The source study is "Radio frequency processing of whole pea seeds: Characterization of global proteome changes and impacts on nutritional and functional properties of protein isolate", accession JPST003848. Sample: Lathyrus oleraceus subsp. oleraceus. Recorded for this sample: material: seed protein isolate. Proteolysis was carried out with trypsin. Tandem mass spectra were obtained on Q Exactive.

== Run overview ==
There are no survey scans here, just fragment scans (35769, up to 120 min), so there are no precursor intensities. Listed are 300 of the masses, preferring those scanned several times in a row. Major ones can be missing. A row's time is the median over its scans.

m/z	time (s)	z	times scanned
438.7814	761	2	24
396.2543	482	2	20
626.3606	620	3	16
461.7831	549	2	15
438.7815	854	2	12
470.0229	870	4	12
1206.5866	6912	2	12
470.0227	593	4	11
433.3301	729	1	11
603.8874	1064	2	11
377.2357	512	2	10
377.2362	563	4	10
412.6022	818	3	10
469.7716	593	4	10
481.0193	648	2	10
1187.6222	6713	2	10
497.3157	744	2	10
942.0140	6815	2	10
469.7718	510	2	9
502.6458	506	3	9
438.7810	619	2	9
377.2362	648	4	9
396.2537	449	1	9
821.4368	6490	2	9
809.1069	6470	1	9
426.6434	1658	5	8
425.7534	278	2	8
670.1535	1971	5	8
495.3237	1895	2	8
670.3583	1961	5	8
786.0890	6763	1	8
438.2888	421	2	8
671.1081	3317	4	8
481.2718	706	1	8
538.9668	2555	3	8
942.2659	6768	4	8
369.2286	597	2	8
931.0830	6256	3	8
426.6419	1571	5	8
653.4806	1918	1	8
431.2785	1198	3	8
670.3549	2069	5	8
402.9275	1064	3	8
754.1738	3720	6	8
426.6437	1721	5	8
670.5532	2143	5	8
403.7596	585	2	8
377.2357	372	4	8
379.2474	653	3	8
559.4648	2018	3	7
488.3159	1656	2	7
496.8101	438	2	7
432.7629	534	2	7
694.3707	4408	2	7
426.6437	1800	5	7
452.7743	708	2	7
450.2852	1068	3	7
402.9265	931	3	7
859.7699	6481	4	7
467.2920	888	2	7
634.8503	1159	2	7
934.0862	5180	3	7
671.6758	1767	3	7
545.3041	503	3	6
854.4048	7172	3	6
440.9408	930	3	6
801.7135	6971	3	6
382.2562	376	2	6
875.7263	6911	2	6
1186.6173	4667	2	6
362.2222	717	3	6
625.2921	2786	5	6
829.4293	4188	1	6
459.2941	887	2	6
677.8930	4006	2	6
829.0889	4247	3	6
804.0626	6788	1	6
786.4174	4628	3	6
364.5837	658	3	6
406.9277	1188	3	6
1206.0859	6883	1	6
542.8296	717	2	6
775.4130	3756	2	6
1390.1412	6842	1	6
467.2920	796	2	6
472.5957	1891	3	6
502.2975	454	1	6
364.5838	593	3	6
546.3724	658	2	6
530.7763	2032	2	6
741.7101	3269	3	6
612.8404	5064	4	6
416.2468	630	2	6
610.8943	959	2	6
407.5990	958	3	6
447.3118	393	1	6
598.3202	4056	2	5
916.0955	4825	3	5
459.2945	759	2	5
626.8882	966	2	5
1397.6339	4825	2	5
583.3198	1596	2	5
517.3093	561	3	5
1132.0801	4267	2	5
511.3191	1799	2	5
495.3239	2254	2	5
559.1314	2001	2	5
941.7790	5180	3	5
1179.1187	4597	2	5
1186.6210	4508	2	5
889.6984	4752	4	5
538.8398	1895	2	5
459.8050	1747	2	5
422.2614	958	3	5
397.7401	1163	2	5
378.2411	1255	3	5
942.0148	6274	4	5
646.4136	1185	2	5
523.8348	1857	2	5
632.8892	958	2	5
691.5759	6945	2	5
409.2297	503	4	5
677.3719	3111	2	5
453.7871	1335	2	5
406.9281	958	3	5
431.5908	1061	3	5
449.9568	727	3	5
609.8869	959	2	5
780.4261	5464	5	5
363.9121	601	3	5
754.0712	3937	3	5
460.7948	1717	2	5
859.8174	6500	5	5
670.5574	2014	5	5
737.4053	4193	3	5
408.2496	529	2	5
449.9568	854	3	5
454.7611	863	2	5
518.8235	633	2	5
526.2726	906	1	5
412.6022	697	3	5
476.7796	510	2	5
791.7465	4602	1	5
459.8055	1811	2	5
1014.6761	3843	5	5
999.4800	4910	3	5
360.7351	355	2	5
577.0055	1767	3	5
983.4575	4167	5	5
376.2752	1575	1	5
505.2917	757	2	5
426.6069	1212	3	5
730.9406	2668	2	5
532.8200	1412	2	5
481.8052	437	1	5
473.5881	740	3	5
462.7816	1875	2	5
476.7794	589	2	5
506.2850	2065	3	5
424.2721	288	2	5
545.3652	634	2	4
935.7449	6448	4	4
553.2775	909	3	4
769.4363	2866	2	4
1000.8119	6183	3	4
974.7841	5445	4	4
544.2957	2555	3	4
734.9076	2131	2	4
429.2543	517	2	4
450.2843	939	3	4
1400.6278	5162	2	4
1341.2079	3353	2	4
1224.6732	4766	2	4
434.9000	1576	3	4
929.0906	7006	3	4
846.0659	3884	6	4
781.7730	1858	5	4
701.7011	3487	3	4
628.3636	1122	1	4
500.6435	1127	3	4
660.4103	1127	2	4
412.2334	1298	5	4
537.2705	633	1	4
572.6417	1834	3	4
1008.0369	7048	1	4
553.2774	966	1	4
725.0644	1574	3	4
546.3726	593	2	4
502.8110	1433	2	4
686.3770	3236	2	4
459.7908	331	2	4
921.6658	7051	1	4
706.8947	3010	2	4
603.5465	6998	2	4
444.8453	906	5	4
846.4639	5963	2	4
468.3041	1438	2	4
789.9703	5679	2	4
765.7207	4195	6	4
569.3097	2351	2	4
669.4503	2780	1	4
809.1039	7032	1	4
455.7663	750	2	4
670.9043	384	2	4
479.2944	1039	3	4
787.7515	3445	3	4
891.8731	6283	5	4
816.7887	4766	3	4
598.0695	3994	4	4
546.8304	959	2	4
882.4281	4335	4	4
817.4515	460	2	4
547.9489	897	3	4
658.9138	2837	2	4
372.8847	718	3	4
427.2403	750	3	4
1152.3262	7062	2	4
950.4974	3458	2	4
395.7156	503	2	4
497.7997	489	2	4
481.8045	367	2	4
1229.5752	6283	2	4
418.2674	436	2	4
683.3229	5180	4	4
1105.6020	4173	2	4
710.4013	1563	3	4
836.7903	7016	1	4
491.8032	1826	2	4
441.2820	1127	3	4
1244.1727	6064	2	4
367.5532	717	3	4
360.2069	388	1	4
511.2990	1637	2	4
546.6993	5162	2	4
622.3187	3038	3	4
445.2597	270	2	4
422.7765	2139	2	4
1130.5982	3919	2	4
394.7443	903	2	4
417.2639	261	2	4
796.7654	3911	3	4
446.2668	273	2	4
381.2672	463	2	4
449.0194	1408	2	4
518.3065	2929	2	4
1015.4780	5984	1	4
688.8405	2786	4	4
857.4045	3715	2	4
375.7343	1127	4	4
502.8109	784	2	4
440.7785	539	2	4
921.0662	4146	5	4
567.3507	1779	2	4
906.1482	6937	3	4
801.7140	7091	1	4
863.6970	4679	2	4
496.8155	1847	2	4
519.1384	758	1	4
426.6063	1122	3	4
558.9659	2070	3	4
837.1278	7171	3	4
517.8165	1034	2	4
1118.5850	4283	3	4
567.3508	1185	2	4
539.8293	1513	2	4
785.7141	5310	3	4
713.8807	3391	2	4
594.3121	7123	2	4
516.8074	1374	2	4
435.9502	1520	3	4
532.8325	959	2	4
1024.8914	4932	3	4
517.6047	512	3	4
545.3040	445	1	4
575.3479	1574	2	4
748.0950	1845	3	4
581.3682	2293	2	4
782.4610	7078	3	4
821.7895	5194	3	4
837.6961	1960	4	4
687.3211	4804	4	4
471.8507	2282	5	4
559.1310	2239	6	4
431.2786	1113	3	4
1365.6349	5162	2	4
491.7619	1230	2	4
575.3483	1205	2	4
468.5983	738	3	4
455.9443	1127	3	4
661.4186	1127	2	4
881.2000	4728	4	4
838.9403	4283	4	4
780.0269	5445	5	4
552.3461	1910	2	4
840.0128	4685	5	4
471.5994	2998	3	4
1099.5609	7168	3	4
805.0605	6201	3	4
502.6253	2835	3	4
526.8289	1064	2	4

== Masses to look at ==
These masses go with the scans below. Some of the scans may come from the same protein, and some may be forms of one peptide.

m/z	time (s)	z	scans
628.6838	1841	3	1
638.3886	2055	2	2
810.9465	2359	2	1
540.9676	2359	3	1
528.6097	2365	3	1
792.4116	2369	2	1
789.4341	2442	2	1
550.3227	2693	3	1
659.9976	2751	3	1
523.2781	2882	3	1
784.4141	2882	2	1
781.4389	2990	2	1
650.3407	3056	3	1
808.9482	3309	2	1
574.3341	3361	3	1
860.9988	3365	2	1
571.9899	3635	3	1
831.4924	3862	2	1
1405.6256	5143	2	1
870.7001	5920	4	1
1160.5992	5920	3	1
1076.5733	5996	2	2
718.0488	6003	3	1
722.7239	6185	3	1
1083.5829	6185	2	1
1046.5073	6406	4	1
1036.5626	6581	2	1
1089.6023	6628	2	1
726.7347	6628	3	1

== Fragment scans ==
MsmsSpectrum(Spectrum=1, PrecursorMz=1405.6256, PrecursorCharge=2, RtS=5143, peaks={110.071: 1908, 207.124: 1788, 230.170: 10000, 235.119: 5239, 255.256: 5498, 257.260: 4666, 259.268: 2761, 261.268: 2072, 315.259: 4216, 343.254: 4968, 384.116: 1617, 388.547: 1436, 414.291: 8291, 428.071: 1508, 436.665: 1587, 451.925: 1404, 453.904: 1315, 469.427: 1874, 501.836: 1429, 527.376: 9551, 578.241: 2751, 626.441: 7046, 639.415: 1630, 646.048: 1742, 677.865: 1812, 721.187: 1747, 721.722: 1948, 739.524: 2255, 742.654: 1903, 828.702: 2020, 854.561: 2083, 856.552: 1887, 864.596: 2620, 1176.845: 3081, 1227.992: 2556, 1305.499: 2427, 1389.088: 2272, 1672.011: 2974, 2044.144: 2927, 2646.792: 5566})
Peptide matches:
1) [+229.1629]-LANAHDFISSMREGYDTYC[+45.9877]GER: low, 40%
2) anything else: low, 60%
Source protein: Multidrug resistance protein (KIW84_052772, A0A9D4WR09), if the peptide is right
Labelled peaks:
ion	m/z
imm H	110.071
intact tag	230.170
a_1	315.259
b_1	343.254
b_2	414.291

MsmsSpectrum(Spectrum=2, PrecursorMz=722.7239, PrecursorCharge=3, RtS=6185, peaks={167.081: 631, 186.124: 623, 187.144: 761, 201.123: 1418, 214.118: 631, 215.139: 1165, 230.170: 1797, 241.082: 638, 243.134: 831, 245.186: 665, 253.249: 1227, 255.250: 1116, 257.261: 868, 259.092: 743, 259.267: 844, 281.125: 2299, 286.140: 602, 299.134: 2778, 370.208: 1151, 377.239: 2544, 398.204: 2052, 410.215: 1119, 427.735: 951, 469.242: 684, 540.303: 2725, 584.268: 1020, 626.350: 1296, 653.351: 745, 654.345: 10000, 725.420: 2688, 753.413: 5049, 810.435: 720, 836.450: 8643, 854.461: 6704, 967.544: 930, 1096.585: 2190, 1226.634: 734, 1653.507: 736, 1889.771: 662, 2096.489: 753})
Peptide matches:
1) (tmt)-FYNVTIEELPSNVADLL: very high, 99%
Source protein: a variant or close relative of RNA helicase (KIW84_013648, Q8H1A5)
Labelled peaks:
ion	m/z
int. NV-CO	186.124
int. TI-CO	187.144
int. VT	201.123
int. NV	214.118
int. TI	215.139
intact tag	230.170
int. EE-H2O	241.082
int. IE	243.134
y_2	245.186
int. EE	259.092
int. PSN-H2O	281.125
int. VAD	286.140
int. PSN	299.134
b_1	377.239
int. PSNV	398.204
int. PSNVA	469.242
b_2	540.303
int. PSNVAD	584.268
a_3	626.350
b_3	654.345
a_4	725.420
b_4	753.413
y_8-H2O	810.435
b_5-H2O	836.450
b_5	854.461
b_6	967.544
b_7	1096.585

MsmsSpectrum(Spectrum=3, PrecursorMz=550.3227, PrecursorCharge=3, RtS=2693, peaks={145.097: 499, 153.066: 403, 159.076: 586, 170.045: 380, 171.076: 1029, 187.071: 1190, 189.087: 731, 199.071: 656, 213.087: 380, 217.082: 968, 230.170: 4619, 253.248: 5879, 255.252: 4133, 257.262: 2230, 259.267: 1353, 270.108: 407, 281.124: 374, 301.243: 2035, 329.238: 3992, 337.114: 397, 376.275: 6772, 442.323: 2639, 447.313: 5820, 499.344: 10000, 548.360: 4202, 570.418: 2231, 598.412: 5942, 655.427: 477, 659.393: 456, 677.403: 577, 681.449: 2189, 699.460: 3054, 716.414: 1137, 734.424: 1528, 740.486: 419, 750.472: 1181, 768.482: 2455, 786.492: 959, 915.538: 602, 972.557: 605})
Peptide matches:
1) (tmt)-VIGVTSEGETAK(tmt): very high, 99%
Source protein: Guanosine nucleotide diphosphate dissociation inhibitor (KIW84_071644, A0A9D4VKR1)
Labelled peaks:
ion	m/z
int. EG-CO	159.076
int. TS-H2O	171.076
int. EG	187.071
int. TS	189.087
int. SE-H2O	199.071
int. SE	217.082
intact tag	230.170
a_1	301.243
b_1	329.238
y_1	376.275
b_2	442.323
y_2	447.313
b_3	499.344
y_3	548.360
a_4	570.418
b_4	598.412
y_4-H2O	659.393
y_4	677.403
b_5-H2O	681.449
b_5	699.460
y_5-H2O	716.414
y_5	734.424
b_6-H2O	768.482
b_6	786.492
b_7	915.538
b_8	972.557

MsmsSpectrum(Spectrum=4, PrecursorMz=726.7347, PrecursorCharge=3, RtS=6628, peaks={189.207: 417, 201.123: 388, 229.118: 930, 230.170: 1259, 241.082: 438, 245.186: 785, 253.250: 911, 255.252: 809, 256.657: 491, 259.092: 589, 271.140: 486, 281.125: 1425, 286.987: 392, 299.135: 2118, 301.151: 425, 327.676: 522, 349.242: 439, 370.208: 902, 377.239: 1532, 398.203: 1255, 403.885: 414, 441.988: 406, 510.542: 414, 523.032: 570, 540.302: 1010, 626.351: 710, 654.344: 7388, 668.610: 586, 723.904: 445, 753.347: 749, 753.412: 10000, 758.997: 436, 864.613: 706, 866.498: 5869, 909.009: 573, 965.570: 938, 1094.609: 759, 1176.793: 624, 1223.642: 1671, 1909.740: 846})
Peptide matches:
1) (tmt)-FYNVLVEELPSNVAELL: very high, 99%
Source protein: a variant or close relative of RNA helicase (KIW84_013648, Q8H1A5)
Labelled peaks:
ion	m/z
int. VE-CO	201.123
int. VE	229.118
intact tag	230.170
int. EE-H2O	241.082
y_2	245.186
int. EE	259.092
int. PSN-H2O	281.125
int. PSN	299.135
int. SNV	301.151
a_1	349.242
b_1	377.239
int. PSNV	398.203
b_2	540.302
a_3	626.351
b_3	654.344
b_4	753.412
b_5	866.498
b_6	965.570
b_7	1094.609
b_8	1223.642

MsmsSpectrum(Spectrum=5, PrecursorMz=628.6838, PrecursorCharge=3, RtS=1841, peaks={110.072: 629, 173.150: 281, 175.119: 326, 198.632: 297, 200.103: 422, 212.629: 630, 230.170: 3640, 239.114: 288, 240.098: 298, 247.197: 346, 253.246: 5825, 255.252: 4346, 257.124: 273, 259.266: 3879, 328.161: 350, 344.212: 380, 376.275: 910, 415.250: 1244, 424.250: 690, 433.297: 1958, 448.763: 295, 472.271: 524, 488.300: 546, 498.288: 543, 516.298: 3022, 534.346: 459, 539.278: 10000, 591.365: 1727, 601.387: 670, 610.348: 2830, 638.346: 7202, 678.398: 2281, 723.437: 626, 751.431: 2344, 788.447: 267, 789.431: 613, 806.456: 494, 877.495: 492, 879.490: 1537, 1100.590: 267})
Peptide matches:
1) (tmt)-GHDVIQQAQSGTGK(tmt): very high, 99%
Source protein: a variant or close relative of RNA helicase (KIW84_013648, Q8H1A5)
Labelled peaks:
ion	m/z
imm H	110.072
int. QA	200.103
b_2++	212.629
intact tag	230.170
int. QQ	257.124
int. QQA	328.161
y_1	376.275
b_2	424.250
y_2	433.297
y_3	534.346
b_3	539.278
y_4	591.365
a_4	610.348
b_4	638.346
y_5	678.398
a_5	723.437
b_5	751.431
y_6-H2O	788.447
y_6-NH3	789.431
y_6	806.456
y_7	877.495
b_6	879.490

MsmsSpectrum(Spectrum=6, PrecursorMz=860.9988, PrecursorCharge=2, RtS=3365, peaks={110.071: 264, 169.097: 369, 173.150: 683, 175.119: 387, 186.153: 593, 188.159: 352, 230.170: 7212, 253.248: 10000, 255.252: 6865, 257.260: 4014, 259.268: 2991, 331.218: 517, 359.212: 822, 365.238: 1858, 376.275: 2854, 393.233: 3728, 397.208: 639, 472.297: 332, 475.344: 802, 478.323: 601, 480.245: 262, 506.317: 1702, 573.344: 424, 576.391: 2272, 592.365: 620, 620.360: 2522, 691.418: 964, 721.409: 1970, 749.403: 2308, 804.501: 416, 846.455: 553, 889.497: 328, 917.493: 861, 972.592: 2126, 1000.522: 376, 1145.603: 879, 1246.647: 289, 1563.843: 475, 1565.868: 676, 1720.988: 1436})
Peptide matches:
1) (tmt)-YLNEPALDTVK(tmt): very high, 99%
Source protein: Guanosine nucleotide diphosphate dissociation inhibitor (KIW84_071644, A0A9D4VKR1)
Labelled peaks:
ion	m/z
intact tag	230.170
a_1	365.238
y_1	376.275
b_1	393.233
int. PALD	397.208
y_2	475.344
a_2	478.323
b_2	506.317
y_3	576.391
a_3	592.365
b_3	620.360
y_4	691.418
a_4	721.409
b_4	749.403
y_5	804.501
b_5	846.455
a_6	889.497
b_6	917.493
y_7	972.592
b_8	1145.603
b_9	1246.647
precursor	1720.988

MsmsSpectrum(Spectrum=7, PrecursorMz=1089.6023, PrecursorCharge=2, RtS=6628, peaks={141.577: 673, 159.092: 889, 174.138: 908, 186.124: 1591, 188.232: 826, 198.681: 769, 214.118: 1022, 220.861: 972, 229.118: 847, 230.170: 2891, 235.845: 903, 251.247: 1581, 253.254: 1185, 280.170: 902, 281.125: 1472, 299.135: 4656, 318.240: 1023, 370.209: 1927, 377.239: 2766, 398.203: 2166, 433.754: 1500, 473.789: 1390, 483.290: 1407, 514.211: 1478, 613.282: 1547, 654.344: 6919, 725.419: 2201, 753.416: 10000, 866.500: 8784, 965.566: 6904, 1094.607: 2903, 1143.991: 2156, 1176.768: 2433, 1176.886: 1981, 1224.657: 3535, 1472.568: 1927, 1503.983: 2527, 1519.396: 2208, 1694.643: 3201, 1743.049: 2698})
The same neutral mass as scan 4, in a different charge state and at about the same time. Shared peaks include that scan's b_1, b_3, b_4, b_5, b_6 and b_7.
Peptide matches:
1) (tmt)-FYNVLVEELPSNVAELL: high, 90%
Source protein: a variant or close relative of RNA helicase (KIW84_013648, Q8H1A5)
Labelled peaks:
ion	m/z
intact tag	230.170
int. PSN-H2O	281.125
int. PSN	299.135
b_1	377.239
int. PSNV	398.203
b_3	654.344
a_4	725.419
b_4	753.416
b_5	866.500
b_6	965.566
b_7	1094.607

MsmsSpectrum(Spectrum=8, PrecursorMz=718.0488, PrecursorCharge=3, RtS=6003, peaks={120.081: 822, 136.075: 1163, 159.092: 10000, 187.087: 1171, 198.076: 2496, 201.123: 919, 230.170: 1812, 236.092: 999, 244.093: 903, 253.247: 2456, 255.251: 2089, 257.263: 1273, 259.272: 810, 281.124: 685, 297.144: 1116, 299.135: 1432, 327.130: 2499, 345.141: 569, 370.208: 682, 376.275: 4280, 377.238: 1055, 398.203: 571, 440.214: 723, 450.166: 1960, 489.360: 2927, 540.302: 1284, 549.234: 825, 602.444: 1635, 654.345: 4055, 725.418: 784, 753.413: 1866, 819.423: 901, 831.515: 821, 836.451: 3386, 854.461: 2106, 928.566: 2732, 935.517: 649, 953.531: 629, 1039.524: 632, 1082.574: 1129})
Peptide matches:
1) (tmt)-FYNVTVEELPSNVADLL: high, 90%
Source protein: a variant or close relative of RNA helicase (KIW84_013648, Q8H1A5)
Labelled peaks:
ion	m/z
imm F	120.081
imm Y	136.075
intact tag	230.170
int. PSN-H2O	281.124
int. PSN	299.135
b_1	377.238
int. PSNV	398.203
b_2	540.302
b_3	654.345
a_4	725.418
b_4	753.413
b_5-H2O	836.451
b_5	854.461
b_6-H2O	935.517
b_6	953.531
b_7	1082.574

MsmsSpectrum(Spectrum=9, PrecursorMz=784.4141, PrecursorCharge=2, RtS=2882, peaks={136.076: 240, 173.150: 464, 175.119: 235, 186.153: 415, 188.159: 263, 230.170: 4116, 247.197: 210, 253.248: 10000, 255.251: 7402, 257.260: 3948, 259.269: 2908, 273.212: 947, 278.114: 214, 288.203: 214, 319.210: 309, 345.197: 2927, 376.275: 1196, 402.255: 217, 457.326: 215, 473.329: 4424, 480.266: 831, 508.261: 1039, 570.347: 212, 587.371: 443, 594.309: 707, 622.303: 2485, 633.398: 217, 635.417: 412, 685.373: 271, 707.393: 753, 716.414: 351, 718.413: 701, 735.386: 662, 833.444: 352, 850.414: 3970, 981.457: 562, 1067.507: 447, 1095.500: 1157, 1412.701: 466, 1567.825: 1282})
Peptide matches:
1) (tmt)-DYNIDMNPK(tmt): very high, 99%
Source protein: Guanosine nucleotide diphosphate dissociation inhibitor (KIW84_071644, A0A9D4VKR1)
Labelled peaks:
ion	m/z
imm Y	136.076
intact tag	230.170
b_1	345.197
y_1	376.275
y_2	473.329
a_2	480.266
b_2	508.261
y_3-NH3	570.347
y_3	587.371
a_3	594.309
b_3	622.303
a_4	707.393
y_4	718.413
b_4	735.386
y_5	833.444
b_5	850.414
b_6	981.457
a_7	1067.507
b_7	1095.500
precursor	1567.825

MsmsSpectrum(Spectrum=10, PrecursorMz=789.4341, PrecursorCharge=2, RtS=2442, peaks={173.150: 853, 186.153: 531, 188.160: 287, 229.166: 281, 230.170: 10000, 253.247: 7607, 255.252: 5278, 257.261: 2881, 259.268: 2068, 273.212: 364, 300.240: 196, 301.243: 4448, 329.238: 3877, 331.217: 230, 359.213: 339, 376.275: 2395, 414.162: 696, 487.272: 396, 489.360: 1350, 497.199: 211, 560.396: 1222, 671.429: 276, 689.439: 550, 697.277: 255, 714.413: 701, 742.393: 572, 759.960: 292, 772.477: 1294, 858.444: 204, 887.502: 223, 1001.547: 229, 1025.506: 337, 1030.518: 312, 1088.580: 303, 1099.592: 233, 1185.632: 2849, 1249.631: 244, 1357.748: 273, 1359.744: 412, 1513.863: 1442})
Peptide matches:
1) (tmt)-VPSNDM(ox)EALK(tmt): very high, 99%
Source protein: Guanosine nucleotide diphosphate dissociation inhibitor (KIW84_071644, A0A9D4VKR1)
Labelled peaks:
ion	m/z
intact tag	230.170
a_1	301.243
b_1	329.238
y_1	376.275
int. PSND	414.162
y_2	489.360
y_3	560.396
y_4-H2O	671.429
y_4	689.439
b_5	742.393
y_5-CH4SO	772.477
y_6-CH4SO	887.502
y_7-CH4SO	1001.547
b_8-CH4SO	1025.506
y_8-CH4SO	1088.580
y_9-CH4SO	1185.632
y_9	1249.631

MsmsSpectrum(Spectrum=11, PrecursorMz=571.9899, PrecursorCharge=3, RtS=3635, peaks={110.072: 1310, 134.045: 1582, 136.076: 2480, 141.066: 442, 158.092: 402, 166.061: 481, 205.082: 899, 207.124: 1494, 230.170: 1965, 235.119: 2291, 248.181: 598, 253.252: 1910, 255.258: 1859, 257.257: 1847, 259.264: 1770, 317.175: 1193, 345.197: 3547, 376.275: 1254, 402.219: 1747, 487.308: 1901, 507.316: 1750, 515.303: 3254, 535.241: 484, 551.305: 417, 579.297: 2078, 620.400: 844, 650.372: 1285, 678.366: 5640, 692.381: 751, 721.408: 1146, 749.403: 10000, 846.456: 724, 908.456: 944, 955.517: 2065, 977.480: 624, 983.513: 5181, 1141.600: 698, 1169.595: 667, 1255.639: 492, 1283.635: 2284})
Peptide matches:
1) (tmt)-YGEITDSVIMK(tmt): very high, 99%
Source protein: RRM domain-containing protein (KIW84_011376, A0A9D5BER9)
Labelled peaks:
ion	m/z
imm Y	136.076
intact tag	230.170
y_1	376.275
y_2	507.316
a_3	551.305
b_3	579.297
y_3	620.400
b_4	692.381
b_6	908.456
b_7-H2O	977.480

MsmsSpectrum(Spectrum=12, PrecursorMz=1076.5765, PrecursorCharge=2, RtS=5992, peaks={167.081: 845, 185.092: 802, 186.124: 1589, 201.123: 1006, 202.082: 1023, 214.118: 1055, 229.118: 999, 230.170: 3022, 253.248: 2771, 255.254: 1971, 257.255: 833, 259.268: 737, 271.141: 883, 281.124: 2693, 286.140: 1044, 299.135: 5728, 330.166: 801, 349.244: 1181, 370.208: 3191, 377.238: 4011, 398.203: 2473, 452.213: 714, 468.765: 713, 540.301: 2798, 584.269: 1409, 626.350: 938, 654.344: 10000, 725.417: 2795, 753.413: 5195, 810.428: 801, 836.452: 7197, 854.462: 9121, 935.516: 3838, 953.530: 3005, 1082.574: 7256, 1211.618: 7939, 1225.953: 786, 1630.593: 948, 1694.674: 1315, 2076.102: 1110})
The same neutral mass as scan 8, in a different charge state and at about the same time. Shared peaks include that scan's b_1, b_2, b_3, b_4, b_5, b_6 and b_7.
Peptide matches:
1) (tmt)-FYNVTVEELPSNVADLL: very high, 99%
Source protein: a variant or close relative of RNA helicase (KIW84_013648, Q8H1A5)
Labelled peaks:
ion	m/z
int. PS-H2O	167.081
int. PS	185.092
int. NV-CO	186.124
int. VT	201.123
int. SN	202.082
int. NV	214.118
int. VE	229.118
intact tag	230.170
int. PSN-H2O	281.124
int. VAD	286.140
int. PSN	299.135
int. TVE	330.166
a_1	349.244
b_1	377.238
int. PSNV	398.203
b_2	540.301
int. PSNVAD	584.269
a_3	626.350
b_3	654.344
a_4	725.417
b_4	753.413
b_5-H2O	836.452
b_5	854.462
b_6-H2O	935.516
b_6	953.530
b_7	1082.574
b_8	1211.618

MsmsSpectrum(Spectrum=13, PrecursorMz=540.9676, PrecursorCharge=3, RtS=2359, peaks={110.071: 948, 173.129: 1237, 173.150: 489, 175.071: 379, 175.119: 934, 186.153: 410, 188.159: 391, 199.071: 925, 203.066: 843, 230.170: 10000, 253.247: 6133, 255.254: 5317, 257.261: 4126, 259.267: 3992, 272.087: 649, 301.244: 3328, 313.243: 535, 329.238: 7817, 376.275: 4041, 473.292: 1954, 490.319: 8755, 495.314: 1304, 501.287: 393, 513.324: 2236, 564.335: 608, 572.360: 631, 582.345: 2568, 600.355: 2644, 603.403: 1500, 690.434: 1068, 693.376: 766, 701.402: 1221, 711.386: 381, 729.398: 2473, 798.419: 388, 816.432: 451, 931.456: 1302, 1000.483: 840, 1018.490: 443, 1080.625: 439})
Peptide matches:
1) (tmt)-VPSSESDSLNK(tmt): very high, 99%
Source protein: Phytocyanin domain-containing protein (KIW84_060719, A0A9D4W0E6)
Labelled peaks:
ion	m/z
int. SS	175.071
int. SD	203.066
intact tag	230.170
a_1	301.244
b_1	329.238
y_1	376.275
y_2-NH3	473.292
y_2	490.319
b_3-H2O	495.314
b_3	513.324
a_4	572.360
b_4-H2O	582.345
b_4	600.355
y_3	603.403
y_4	690.434
a_5	701.402
b_5-H2O	711.386
b_5	729.398
b_6-H2O	798.419
b_6	816.432
b_7	931.456
b_8-H2O	1000.483
b_8	1018.490

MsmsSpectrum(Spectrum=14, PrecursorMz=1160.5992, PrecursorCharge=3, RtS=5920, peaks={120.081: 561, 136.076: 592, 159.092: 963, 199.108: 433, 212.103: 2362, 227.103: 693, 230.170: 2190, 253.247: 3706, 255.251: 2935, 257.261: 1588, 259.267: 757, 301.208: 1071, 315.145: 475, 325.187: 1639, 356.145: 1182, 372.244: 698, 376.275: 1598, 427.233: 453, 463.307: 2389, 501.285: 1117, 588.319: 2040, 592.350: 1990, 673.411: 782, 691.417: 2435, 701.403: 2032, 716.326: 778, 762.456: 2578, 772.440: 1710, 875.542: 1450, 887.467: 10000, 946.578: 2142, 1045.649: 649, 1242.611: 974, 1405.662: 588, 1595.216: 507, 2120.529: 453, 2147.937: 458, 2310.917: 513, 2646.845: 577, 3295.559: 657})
Peptide matches:
1) (tmt)-AAESLADPEEYPNLFEDWQVALAVESK(tmt): very high, 99%
Source protein: Coatomer subunit beta' (KIW84_058236, A0A9D4X3B1)
Labelled peaks:
ion	m/z
imm F	120.081
imm Y	136.076
imm W	159.092
int. PE-CO	199.108
int. PN	212.103
int. PE	227.103
intact tag	230.170
b_1	301.208
int. WQ	315.145
int. PNL	325.187
int. PEE	356.145
b_2	372.244
y_1	376.275
y_2	463.307
b_3	501.285
b_4	588.319
y_3	592.350
y_4-H2O	673.411
y_4	691.417
b_5	701.403
int. PNLFED	716.326
y_5	762.456
b_6	772.440
y_6	875.542
b_7	887.467
y_7	946.578
y_8	1045.649
b_10	1242.611
b_11	1405.662

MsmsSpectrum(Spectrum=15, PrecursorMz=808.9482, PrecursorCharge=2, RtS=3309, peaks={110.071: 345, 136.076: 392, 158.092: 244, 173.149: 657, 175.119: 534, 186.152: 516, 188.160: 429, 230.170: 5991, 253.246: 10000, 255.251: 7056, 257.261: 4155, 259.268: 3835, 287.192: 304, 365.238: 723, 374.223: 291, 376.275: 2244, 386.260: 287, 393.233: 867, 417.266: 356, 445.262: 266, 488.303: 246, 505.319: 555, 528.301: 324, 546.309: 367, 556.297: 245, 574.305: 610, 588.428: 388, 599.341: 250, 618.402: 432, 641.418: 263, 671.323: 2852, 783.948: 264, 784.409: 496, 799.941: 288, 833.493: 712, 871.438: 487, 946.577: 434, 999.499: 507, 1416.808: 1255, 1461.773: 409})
Peptide matches:
1) (tmt)-YYDISQIEK(tmt): very high, 99%
Source protein: COP9 signalosome complex subunit 4 (KIW84_074812, A0A9D4VTR6)
Labelled peaks:
ion	m/z
imm Y	136.076
intact tag	230.170
a_1	365.238
y_1	376.275
b_1	393.233
y_2	505.319
a_2	528.301
b_2	556.297
y_3	618.402
b_3	671.323
b_4	784.409
precursor-H2O++	799.941
y_5	833.493
b_5	871.438
y_6	946.577
b_6	999.499

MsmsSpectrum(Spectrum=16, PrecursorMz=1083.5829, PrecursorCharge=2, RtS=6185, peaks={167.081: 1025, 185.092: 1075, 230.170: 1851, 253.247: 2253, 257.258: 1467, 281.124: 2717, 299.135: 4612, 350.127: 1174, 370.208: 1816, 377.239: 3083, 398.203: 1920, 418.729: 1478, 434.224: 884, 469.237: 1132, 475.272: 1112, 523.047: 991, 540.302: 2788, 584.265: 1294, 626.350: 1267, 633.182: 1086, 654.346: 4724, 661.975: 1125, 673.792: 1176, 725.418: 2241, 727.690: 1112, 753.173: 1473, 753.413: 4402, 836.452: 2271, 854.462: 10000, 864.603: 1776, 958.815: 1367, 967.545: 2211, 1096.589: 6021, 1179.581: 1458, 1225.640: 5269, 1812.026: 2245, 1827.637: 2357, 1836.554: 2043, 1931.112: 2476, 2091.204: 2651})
Same neutral mass as scan 2, in a different charge state and at about the same time. Shared peaks include that scan's b_1, b_2, b_3, b_4, b_5, b_6 and b_7.
Peptide matches:
1) (tmt)-FYNVTIEELPSNVADLL: very high, 99%
Source protein: a variant or close relative of RNA helicase (KIW84_013648, Q8H1A5)
Labelled peaks:
ion	m/z
int. PS-H2O	167.081
int. PS	185.092
intact tag	230.170
int. PSN-H2O	281.124
int. PSN	299.135
b_1	377.239
int. PSNV	398.203
b_2	540.302
int. PSNVAD	584.265
a_3	626.350
b_3	654.346
a_4	725.418
b_4	753.413
b_5-H2O	836.452
b_5	854.462
b_6	967.545
b_7	1096.589
b_8	1225.640

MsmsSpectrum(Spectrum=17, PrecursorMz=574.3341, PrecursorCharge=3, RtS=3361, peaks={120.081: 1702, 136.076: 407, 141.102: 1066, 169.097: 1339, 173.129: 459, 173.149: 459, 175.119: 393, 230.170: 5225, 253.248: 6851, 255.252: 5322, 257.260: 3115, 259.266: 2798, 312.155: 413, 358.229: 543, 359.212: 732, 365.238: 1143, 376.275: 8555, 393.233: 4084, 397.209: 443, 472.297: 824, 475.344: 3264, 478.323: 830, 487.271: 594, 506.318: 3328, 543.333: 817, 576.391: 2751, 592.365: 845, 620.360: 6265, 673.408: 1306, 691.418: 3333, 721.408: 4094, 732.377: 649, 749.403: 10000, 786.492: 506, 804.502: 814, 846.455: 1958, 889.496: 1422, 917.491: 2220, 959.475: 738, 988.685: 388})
The same neutral mass as scan 6, in a different charge state and at about the same time. Shared peaks include scan 6's b_4, b_5, b_6, y_1, y_2, y_3, y_4 and y_5.
Peptide matches:
1) (tmt)-YLNEPALDTVK(tmt): very high, 99%
Source protein: Guanosine nucleotide diphosphate dissociation inhibitor (KIW84_071644, A0A9D4VKR1)
Labelled peaks:
ion	m/z
imm Y	136.076
int. PA-CO	141.102
int. PA	169.097
intact tag	230.170
a_1	365.238
y_1	376.275
b_1	393.233
int. PALD	397.209
y_2	475.344
a_2	478.323
b_2	506.318
y_3	576.391
a_3	592.365
b_3	620.360
y_4-H2O	673.408
y_4	691.418
a_4	721.408
b_4-NH3	732.377
b_4	749.403
y_5-H2O	786.492
y_5	804.502
b_5	846.455
a_6	889.496
b_6	917.491

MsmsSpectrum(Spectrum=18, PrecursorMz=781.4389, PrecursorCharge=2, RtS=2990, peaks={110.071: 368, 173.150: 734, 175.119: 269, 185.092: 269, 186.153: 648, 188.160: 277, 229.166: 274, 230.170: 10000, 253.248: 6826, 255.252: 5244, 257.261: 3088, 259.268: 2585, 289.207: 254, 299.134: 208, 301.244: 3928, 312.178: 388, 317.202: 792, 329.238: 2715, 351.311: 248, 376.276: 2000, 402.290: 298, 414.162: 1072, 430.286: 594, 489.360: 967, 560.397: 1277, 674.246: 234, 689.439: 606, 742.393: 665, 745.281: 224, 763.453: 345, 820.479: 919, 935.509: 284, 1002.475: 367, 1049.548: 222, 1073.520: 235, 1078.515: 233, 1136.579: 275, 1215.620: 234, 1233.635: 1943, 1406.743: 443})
Against scan 10, the neutral mass is about 15.99 Da lighter. The peaks in common include scan 10's b_1, b_5, y_1, y_2, y_3 and y_4. Shifted by that mass: scan 10's y_9 to 1233.635.
Peptide matches:
1) (tmt)-VPSNDMEALK(tmt): very high, 99%
Source protein: Guanosine nucleotide diphosphate dissociation inhibitor (KIW84_071644, A0A9D4VKR1)
Labelled peaks:
ion	m/z
intact tag	230.170
int. PSN	299.134
a_1	301.244
b_1	329.238
y_1	376.276
int. PSND	414.162
y_2	489.360
y_3	560.397
int. PSNDME	674.246
y_4	689.439
b_5	742.393
y_5	820.479
y_6	935.509
b_7	1002.475
y_7	1049.548
b_8	1073.520
y_8	1136.579
y_9-H2O	1215.620
y_9	1233.635

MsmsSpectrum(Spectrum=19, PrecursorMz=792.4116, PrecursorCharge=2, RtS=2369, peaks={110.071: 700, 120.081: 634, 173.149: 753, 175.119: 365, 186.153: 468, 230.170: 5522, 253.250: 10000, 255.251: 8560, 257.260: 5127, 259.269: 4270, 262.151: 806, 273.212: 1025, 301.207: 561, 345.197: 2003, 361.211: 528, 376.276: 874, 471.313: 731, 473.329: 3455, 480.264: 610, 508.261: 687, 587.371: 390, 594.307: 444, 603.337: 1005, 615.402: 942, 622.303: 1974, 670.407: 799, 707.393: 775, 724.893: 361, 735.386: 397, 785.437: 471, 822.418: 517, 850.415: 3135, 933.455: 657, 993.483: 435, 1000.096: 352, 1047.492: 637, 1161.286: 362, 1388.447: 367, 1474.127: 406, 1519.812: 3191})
Compared with scan 9, this peptide measures about 16.00 Da heavier. Shared peaks include scan 9's b_1, b_2, b_3, b_4, b_5, y_1, y_2 and y_3.
Peptide matches:
1) (tmt)-DYNIDM(ox)NPK(tmt): very high, 99%
Source protein: Guanosine nucleotide diphosphate dissociation inhibitor (KIW84_071644, A0A9D4VKR1)
Labelled peaks:
ion	m/z
intact tag	230.170
b_1	345.197
y_1	376.276
y_2	473.329
a_2	480.264
b_2	508.261
y_3	587.371
a_3	594.307
b_3	622.303
y_4-CH4SO	670.407
a_4	707.393
b_4	735.386
y_5-CH4SO	785.437
a_5	822.418
b_5	850.415
b_6-CH4SO	933.455
b_7-CH4SO	1047.492

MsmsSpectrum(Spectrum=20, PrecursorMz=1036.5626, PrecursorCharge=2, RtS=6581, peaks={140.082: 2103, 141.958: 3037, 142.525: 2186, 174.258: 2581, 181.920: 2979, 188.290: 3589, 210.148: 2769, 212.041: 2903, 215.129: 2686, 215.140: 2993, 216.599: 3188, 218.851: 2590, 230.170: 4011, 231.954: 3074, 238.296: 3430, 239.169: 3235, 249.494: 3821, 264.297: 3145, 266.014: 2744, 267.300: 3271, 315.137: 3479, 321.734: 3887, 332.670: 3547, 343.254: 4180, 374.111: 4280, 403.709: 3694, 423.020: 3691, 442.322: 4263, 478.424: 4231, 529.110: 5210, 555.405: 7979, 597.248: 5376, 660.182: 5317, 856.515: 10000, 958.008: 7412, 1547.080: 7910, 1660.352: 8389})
Peptide matches: not identified

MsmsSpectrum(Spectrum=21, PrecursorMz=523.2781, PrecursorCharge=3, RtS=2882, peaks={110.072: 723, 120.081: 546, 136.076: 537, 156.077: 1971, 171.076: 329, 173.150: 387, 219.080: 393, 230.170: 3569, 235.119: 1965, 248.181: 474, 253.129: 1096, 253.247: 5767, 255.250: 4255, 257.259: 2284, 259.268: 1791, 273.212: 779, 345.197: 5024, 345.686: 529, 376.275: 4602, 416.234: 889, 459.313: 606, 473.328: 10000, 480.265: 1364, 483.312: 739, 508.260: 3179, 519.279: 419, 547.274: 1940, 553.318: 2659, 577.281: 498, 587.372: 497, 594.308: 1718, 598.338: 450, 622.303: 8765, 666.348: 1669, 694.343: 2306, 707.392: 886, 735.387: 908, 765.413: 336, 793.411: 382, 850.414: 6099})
The same neutral mass as scan 9, at another charge and at about the same time. Recurring here: scan 9's b_1, b_2, b_3, b_4, b_5, y_1, y_2 and y_3.
Peptide matches:
1) (tmt)-DYNIDMNPK(tmt): very high, 99%
Source protein: Guanosine nucleotide diphosphate dissociation inhibitor (KIW84_071644, A0A9D4VKR1)
Labelled peaks:
ion	m/z
imm Y	136.076
intact tag	230.170
b_1	345.197
y_1	376.275
y_2	473.328
a_2	480.265
b_2	508.260
y_3	587.372
a_3	594.308
b_3	622.303
a_4	707.392
b_4	735.387
b_5	850.414

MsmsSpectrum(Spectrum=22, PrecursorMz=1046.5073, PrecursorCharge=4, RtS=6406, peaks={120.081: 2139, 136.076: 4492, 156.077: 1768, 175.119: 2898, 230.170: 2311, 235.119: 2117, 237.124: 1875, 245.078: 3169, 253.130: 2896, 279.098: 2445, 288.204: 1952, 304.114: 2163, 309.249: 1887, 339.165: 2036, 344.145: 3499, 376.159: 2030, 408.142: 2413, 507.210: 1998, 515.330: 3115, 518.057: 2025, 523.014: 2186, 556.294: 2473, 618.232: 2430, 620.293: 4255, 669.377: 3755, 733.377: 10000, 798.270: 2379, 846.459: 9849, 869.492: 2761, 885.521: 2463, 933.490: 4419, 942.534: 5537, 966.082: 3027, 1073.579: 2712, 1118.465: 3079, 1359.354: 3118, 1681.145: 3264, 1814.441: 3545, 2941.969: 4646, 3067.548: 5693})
Peptide matches:
1) (tmt)-M(ox)NELLSTDGQELITTYDEVYDTFDAMGLQENLLR: high, 90%
Source protein: a variant or close relative of RNA helicase (KIW84_013648, Q8H1A5)
Labelled peaks:
ion	m/z
imm F	120.081
imm Y	136.076
y_1	175.119
intact tag	230.170
int. DE	245.078
int. YD	279.098
y_2	288.204
int. STD	304.114
int. DEV	344.145
int. YDE	408.142
int. YDEV	507.210
y_4	515.330
b_3-CH4SO	556.294
b_3	620.293
b_4-CH4SO	669.377
b_4	733.377
b_5	846.459
b_6-CH4SO	869.492
y_7	885.521
b_6	933.490
y_8	942.534
y_9	1073.579

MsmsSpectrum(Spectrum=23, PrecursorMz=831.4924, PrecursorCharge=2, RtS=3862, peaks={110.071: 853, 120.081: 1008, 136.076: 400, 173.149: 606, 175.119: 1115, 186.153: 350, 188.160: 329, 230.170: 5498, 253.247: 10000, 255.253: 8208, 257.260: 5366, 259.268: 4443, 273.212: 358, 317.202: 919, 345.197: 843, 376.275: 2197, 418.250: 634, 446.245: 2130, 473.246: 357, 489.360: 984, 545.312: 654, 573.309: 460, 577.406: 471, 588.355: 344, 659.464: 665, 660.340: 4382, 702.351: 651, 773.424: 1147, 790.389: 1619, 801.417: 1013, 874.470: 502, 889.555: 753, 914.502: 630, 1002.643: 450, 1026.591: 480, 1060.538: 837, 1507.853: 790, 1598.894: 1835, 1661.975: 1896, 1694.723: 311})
Peptide matches:
1) (tmt)-SEVDITEGLLK(tmt): very high, 99%
Source protein: 60S ribosomal export protein NMD3 (KIW84_053505, A0A9D5AGB4)
Labelled peaks:
ion	m/z
intact tag	230.170
b_1	317.202
y_1	376.275
a_2	418.250
b_2	446.245
y_2	489.360
b_3	545.312
y_4	659.464
b_4	660.340
b_5	773.424
b_6	874.470
y_6	889.555
y_7	1002.643
b_8	1060.538
precursor	1661.975

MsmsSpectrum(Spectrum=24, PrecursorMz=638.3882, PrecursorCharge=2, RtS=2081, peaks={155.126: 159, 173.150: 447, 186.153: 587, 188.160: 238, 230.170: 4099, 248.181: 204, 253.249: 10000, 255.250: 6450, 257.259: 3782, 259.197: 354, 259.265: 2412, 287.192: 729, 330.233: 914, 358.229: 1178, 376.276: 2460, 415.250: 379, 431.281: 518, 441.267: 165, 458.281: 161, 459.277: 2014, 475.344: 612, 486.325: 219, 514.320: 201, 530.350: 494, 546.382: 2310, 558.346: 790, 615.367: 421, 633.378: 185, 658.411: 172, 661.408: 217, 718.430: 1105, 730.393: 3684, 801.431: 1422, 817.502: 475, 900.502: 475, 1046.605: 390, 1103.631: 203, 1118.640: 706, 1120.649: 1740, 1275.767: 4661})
Peptide matches:
1) (tmt)-GATVGDAVK(tmt): very high, 99%
Source protein: Mitochondrial phosphate carrier protein 3 (KIW84_033143, A0A9D5AZK3)
Labelled peaks:
ion	m/z
intact tag	230.170
a_1	259.197
b_1	287.192
a_2	330.233
b_2	358.229
y_1	376.276
a_3	431.281
b_3-H2O	441.267
b_3	459.277
y_2	475.344
a_4	530.350
y_3	546.382
b_4	558.346
b_5	615.367
y_4	661.408
y_5	718.430
b_6	730.393
b_7	801.431
y_6	817.502
b_8	900.502
precursor	1275.767

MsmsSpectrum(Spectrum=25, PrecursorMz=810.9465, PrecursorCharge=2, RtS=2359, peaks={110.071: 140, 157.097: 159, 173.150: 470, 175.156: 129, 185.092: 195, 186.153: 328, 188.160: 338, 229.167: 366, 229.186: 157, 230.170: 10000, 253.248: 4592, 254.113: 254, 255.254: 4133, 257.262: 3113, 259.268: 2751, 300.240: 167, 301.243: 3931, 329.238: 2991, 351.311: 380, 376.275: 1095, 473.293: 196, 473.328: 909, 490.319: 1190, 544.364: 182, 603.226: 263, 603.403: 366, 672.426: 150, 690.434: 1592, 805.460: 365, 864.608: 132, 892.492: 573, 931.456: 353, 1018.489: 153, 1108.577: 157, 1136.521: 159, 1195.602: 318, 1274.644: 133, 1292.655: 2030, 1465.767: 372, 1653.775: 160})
The same neutral mass as scan 13, at another charge and at about the same time. The peaks in common include that scan's b_1, b_7, b_8, y_1, y_2, y_3 and y_4.
Peptide matches:
1) (tmt)-VPSSESDSLNK(tmt): very high, 99%
Source protein: Phytocyanin domain-containing protein (KIW84_060719, A0A9D4W0E6)
Labelled peaks:
ion	m/z
intact tag	230.170
a_1	301.243
b_1	329.238
y_1	376.275
y_2-NH3	473.293
y_2	490.319
int. PSSESD	603.226
y_3	603.403
y_4-H2O	672.426
y_4	690.434
y_5	805.460
y_6	892.492
b_7	931.456
b_8	1018.489
y_8	1108.577
y_9	1195.602
y_10-H2O	1274.644
y_10	1292.655

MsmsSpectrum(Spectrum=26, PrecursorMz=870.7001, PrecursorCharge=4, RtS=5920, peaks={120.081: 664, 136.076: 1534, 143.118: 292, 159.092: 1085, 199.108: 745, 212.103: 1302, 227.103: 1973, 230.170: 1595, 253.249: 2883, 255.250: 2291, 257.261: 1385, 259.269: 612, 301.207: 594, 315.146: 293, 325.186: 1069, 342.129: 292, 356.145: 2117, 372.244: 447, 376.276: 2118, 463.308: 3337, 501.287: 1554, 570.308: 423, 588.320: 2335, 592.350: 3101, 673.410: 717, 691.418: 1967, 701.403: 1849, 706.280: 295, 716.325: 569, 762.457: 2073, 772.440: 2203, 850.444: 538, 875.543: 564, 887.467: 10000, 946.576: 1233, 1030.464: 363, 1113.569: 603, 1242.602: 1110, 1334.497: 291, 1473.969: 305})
The same neutral mass as scan 14, at another charge and at about the same time. The peaks in common include scan 14's b_10, y_1, y_2, y_3, y_4, y_5, y_6 and y_7.
Peptide matches:
1) (tmt)-AAESLADPEEYPNLFEDWQVALAVESK(tmt): very high, 99%
Source protein: Coatomer subunit beta' (KIW84_058236, A0A9D4X3B1)
Labelled peaks:
ion	m/z
imm F	120.081
imm Y	136.076
imm W	159.092
int. PE-CO	199.108
int. PN	212.103
int. PE	227.103
intact tag	230.170
b_1	301.207
int. WQ	315.146
int. PNL	325.186
int. DPE	342.129
int. PEE	356.145
b_2	372.244
y_1	376.276
y_2	463.308
b_3	501.287
b_4-H2O	570.308
b_4	588.320
y_3	592.350
y_4-H2O	673.410
y_4	691.418
b_5	701.403
int. PNLFED	716.325
y_5	762.457
b_6	772.440
y_6	875.543
b_7	887.467
y_7	946.576
b_9	1113.569
b_10	1242.602

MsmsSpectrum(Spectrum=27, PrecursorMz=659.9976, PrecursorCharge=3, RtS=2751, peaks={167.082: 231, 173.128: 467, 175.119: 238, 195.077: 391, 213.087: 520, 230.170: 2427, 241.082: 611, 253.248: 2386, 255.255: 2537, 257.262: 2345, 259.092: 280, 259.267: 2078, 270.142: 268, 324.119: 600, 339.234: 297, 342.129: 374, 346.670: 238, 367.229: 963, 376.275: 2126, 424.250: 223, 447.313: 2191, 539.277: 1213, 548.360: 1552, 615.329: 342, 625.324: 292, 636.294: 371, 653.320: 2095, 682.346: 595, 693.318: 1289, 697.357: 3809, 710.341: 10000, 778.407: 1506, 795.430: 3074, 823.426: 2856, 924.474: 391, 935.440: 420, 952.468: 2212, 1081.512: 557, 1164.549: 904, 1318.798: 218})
Peptide matches:
1) (tmt)-YVTQM(ox)GEFAM(ox)RVER: low, 60%
2) anything else: low, 40%
Source protein: C2 domain-containing protein (KIW84_020108, A0A9D4Y8S7), if the peptide is right
Labelled peaks:
ion	m/z
y_1	175.119
intact tag	230.170
y_11++	693.318
y_7	924.474

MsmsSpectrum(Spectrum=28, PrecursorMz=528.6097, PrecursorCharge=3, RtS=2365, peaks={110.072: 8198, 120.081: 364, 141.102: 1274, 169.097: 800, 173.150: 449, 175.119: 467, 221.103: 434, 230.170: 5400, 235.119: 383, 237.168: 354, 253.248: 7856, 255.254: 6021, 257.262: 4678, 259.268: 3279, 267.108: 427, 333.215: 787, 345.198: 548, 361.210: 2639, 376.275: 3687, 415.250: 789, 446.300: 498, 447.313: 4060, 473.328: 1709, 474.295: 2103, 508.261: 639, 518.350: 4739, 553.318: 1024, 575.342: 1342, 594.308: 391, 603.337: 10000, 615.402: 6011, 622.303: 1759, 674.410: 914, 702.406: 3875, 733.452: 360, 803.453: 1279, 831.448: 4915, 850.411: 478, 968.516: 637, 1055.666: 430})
The same neutral mass as scan 19, at another charge and at about the same time. Shared peaks include that scan's b_1, b_2, b_3, b_5, y_1 and y_2.
Peptide matches:
1) (tmt)-DYNIDM(ox)NPK(tmt): moderate, 80%
2) anything else: very low, 20%
Source protein: Guanosine nucleotide diphosphate dissociation inhibitor (KIW84_071644, A0A9D4VKR1), if the peptide is right
Labelled peaks:
ion	m/z
intact tag	230.170
y_2++	237.168
b_1	345.198
y_1	376.275
y_2	473.328
b_2	508.261
a_3	594.308
b_3	622.303
b_5	850.411

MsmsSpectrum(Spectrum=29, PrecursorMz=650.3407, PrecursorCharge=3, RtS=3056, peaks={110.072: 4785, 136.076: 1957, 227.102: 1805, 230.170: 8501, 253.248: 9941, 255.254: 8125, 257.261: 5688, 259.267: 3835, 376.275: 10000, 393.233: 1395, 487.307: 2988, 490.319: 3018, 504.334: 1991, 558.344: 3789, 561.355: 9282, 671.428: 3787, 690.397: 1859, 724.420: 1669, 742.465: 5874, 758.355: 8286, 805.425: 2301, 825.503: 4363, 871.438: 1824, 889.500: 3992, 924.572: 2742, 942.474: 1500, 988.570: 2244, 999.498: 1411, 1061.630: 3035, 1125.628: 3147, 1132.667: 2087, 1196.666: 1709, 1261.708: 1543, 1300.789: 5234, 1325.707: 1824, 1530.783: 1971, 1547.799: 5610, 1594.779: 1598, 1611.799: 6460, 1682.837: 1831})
Peptide matches:
1) (tmt)-YYSDIAGPEYANK(tmt): very high, 99%
Source protein: Mitochondrial phosphate carrier protein 3 (KIW84_033143, A0A9D5AZK3)
Labelled peaks:
ion	m/z
imm Y	136.076
intact tag	230.170
y_1	376.275
b_1	393.233
y_2	490.319
y_3	561.355
y_4	724.420
b_4	758.355
b_5	871.438
b_6	942.474
b_7	999.498
Apparently also in the isolation window: (tmt)-SLGALAM(ox)VHAENGDAIDEGQK(tmt), charge 4, m/z 650.84; its peaks: b_3 487.307, y_2 504.334, b_4 558.344, b_5 671.428, y_4 690.397, b_6 742.465, y_5 805.425, b_7 889.500, b_8 988.570, b_9 1125.628, b_10 1196.666, b_11 1325.707, b_14 1611.799, b_15 1682.837

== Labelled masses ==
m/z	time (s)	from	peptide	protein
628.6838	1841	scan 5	(tmt)-GHDVIQQAQSGTGK(tmt)	a variant or close relative of RNA helicase (Q8H1A5)
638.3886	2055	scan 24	(tmt)-GATVGDAVK(tmt)	Mitochondrial phosphate carrier protein 3 (A0A9D5AZK3)
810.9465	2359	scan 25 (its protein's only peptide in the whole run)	(tmt)-VPSSESDSLNK(tmt)	Phytocyanin domain-containing protein (A0A9D4W0E6) (rests on one peptide)
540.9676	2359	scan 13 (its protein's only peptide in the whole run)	(tmt)-VPSSESDSLNK(tmt)	Phytocyanin domain-containing protein (A0A9D4W0E6) (rests on one peptide)
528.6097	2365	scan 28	(tmt)-DYNIDM(ox)NPK(tmt) (uncertain)	Guanosine nucleotide diphosphate dissociation inhibitor (A0A9D4VKR1), if the peptide is right
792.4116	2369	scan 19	(tmt)-DYNIDM(ox)NPK(tmt)	Guanosine nucleotide diphosphate dissociation inhibitor (A0A9D4VKR1)
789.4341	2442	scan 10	(tmt)-VPSNDM(ox)EALK(tmt)	Guanosine nucleotide diphosphate dissociation inhibitor (A0A9D4VKR1)
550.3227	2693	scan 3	(tmt)-VIGVTSEGETAK(tmt)	Guanosine nucleotide diphosphate dissociation inhibitor (A0A9D4VKR1)
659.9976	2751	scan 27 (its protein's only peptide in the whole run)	(tmt)-YVTQM(ox)GEFAM(ox)RVER (uncertain)	C2 domain-containing protein (A0A9D4Y8S7), if the peptide is right (rests on one peptide)
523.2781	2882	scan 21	(tmt)-DYNIDMNPK(tmt)	Guanosine nucleotide diphosphate dissociation inhibitor (A0A9D4VKR1)
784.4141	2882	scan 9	(tmt)-DYNIDMNPK(tmt)	Guanosine nucleotide diphosphate dissociation inhibitor (A0A9D4VKR1)
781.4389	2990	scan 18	(tmt)-VPSNDMEALK(tmt)	Guanosine nucleotide diphosphate dissociation inhibitor (A0A9D4VKR1)
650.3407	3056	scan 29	(tmt)-YYSDIAGPEYANK(tmt)	Mitochondrial phosphate carrier protein 3 (A0A9D5AZK3)
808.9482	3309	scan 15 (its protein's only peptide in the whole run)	(tmt)-YYDISQIEK(tmt)	COP9 signalosome complex subunit 4 (A0A9D4VTR6) (rests on one peptide)
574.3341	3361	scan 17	(tmt)-YLNEPALDTVK(tmt)	Guanosine nucleotide diphosphate dissociation inhibitor (A0A9D4VKR1)
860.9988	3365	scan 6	(tmt)-YLNEPALDTVK(tmt)	Guanosine nucleotide diphosphate dissociation inhibitor (A0A9D4VKR1)
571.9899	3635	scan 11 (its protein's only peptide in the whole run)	(tmt)-YGEITDSVIMK(tmt)	RRM domain-containing protein (A0A9D5BER9) (rests on one peptide)
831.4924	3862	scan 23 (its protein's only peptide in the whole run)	(tmt)-SEVDITEGLLK(tmt)	60S ribosomal export protein NMD3 (A0A9D5AGB4) (rests on one peptide)
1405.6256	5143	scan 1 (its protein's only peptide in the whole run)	[+229.1629]-LANAHDFISSMREGYDTYC[+45.9877]GER (only a guess)	Multidrug resistance protein (A0A9D4WR09), if the peptide is right (rests on one peptide)
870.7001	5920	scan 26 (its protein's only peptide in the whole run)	(tmt)-AAESLADPEEYPNLFEDWQVALAVESK(tmt)	Coatomer subunit beta' (A0A9D4X3B1) (rests on one peptide)
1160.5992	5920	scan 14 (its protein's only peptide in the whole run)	(tmt)-AAESLADPEEYPNLFEDWQVALAVESK(tmt)	Coatomer subunit beta' (A0A9D4X3B1) (rests on one peptide)
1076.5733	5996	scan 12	(tmt)-FYNVTVEELPSNVADLL	a variant or close relative of RNA helicase (Q8H1A5)
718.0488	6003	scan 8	(tmt)-FYNVTVEELPSNVADLL	a variant or close relative of RNA helicase (Q8H1A5)
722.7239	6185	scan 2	(tmt)-FYNVTIEELPSNVADLL	a variant or close relative of RNA helicase (Q8H1A5)
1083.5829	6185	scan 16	(tmt)-FYNVTIEELPSNVADLL	a variant or close relative of RNA helicase (Q8H1A5)
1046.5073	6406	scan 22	(tmt)-M(ox)NELLSTDGQELITTYDEVYDTFDAMGLQENLLR	a variant or close relative of RNA helicase (Q8H1A5)
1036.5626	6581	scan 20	unassigned	-
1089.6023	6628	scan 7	(tmt)-FYNVLVEELPSNVAELL	a variant or close relative of RNA helicase (Q8H1A5)
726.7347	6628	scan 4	(tmt)-FYNVLVEELPSNVAELL	a variant or close relative of RNA helicase (Q8H1A5)

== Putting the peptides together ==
- Scans 2, 4, 5, 7, 8, 12, 16 and 22: 5 peptides of RNA helicase (KIW84_013648, Q8H1A5) or of its close relatives.
- Scans 3, 6, 9, 10, 17, 18, 19 and 21: 4 peptides of Guanosine nucleotide diphosphate dissociation inhibitor (KIW84_071644, A0A9D4VKR1). These scans cover residues 70-78, 118-127, 196-206 and 266-277 of its 444 residues. Scan 28 may belong here too.
- Scans 24 and 29: 2 peptides of Mitochondrial phosphate carrier protein 3 (KIW84_033143, A0A9D5AZK3). These scans cover residues 154-166 and 303-311 of its 365 residues.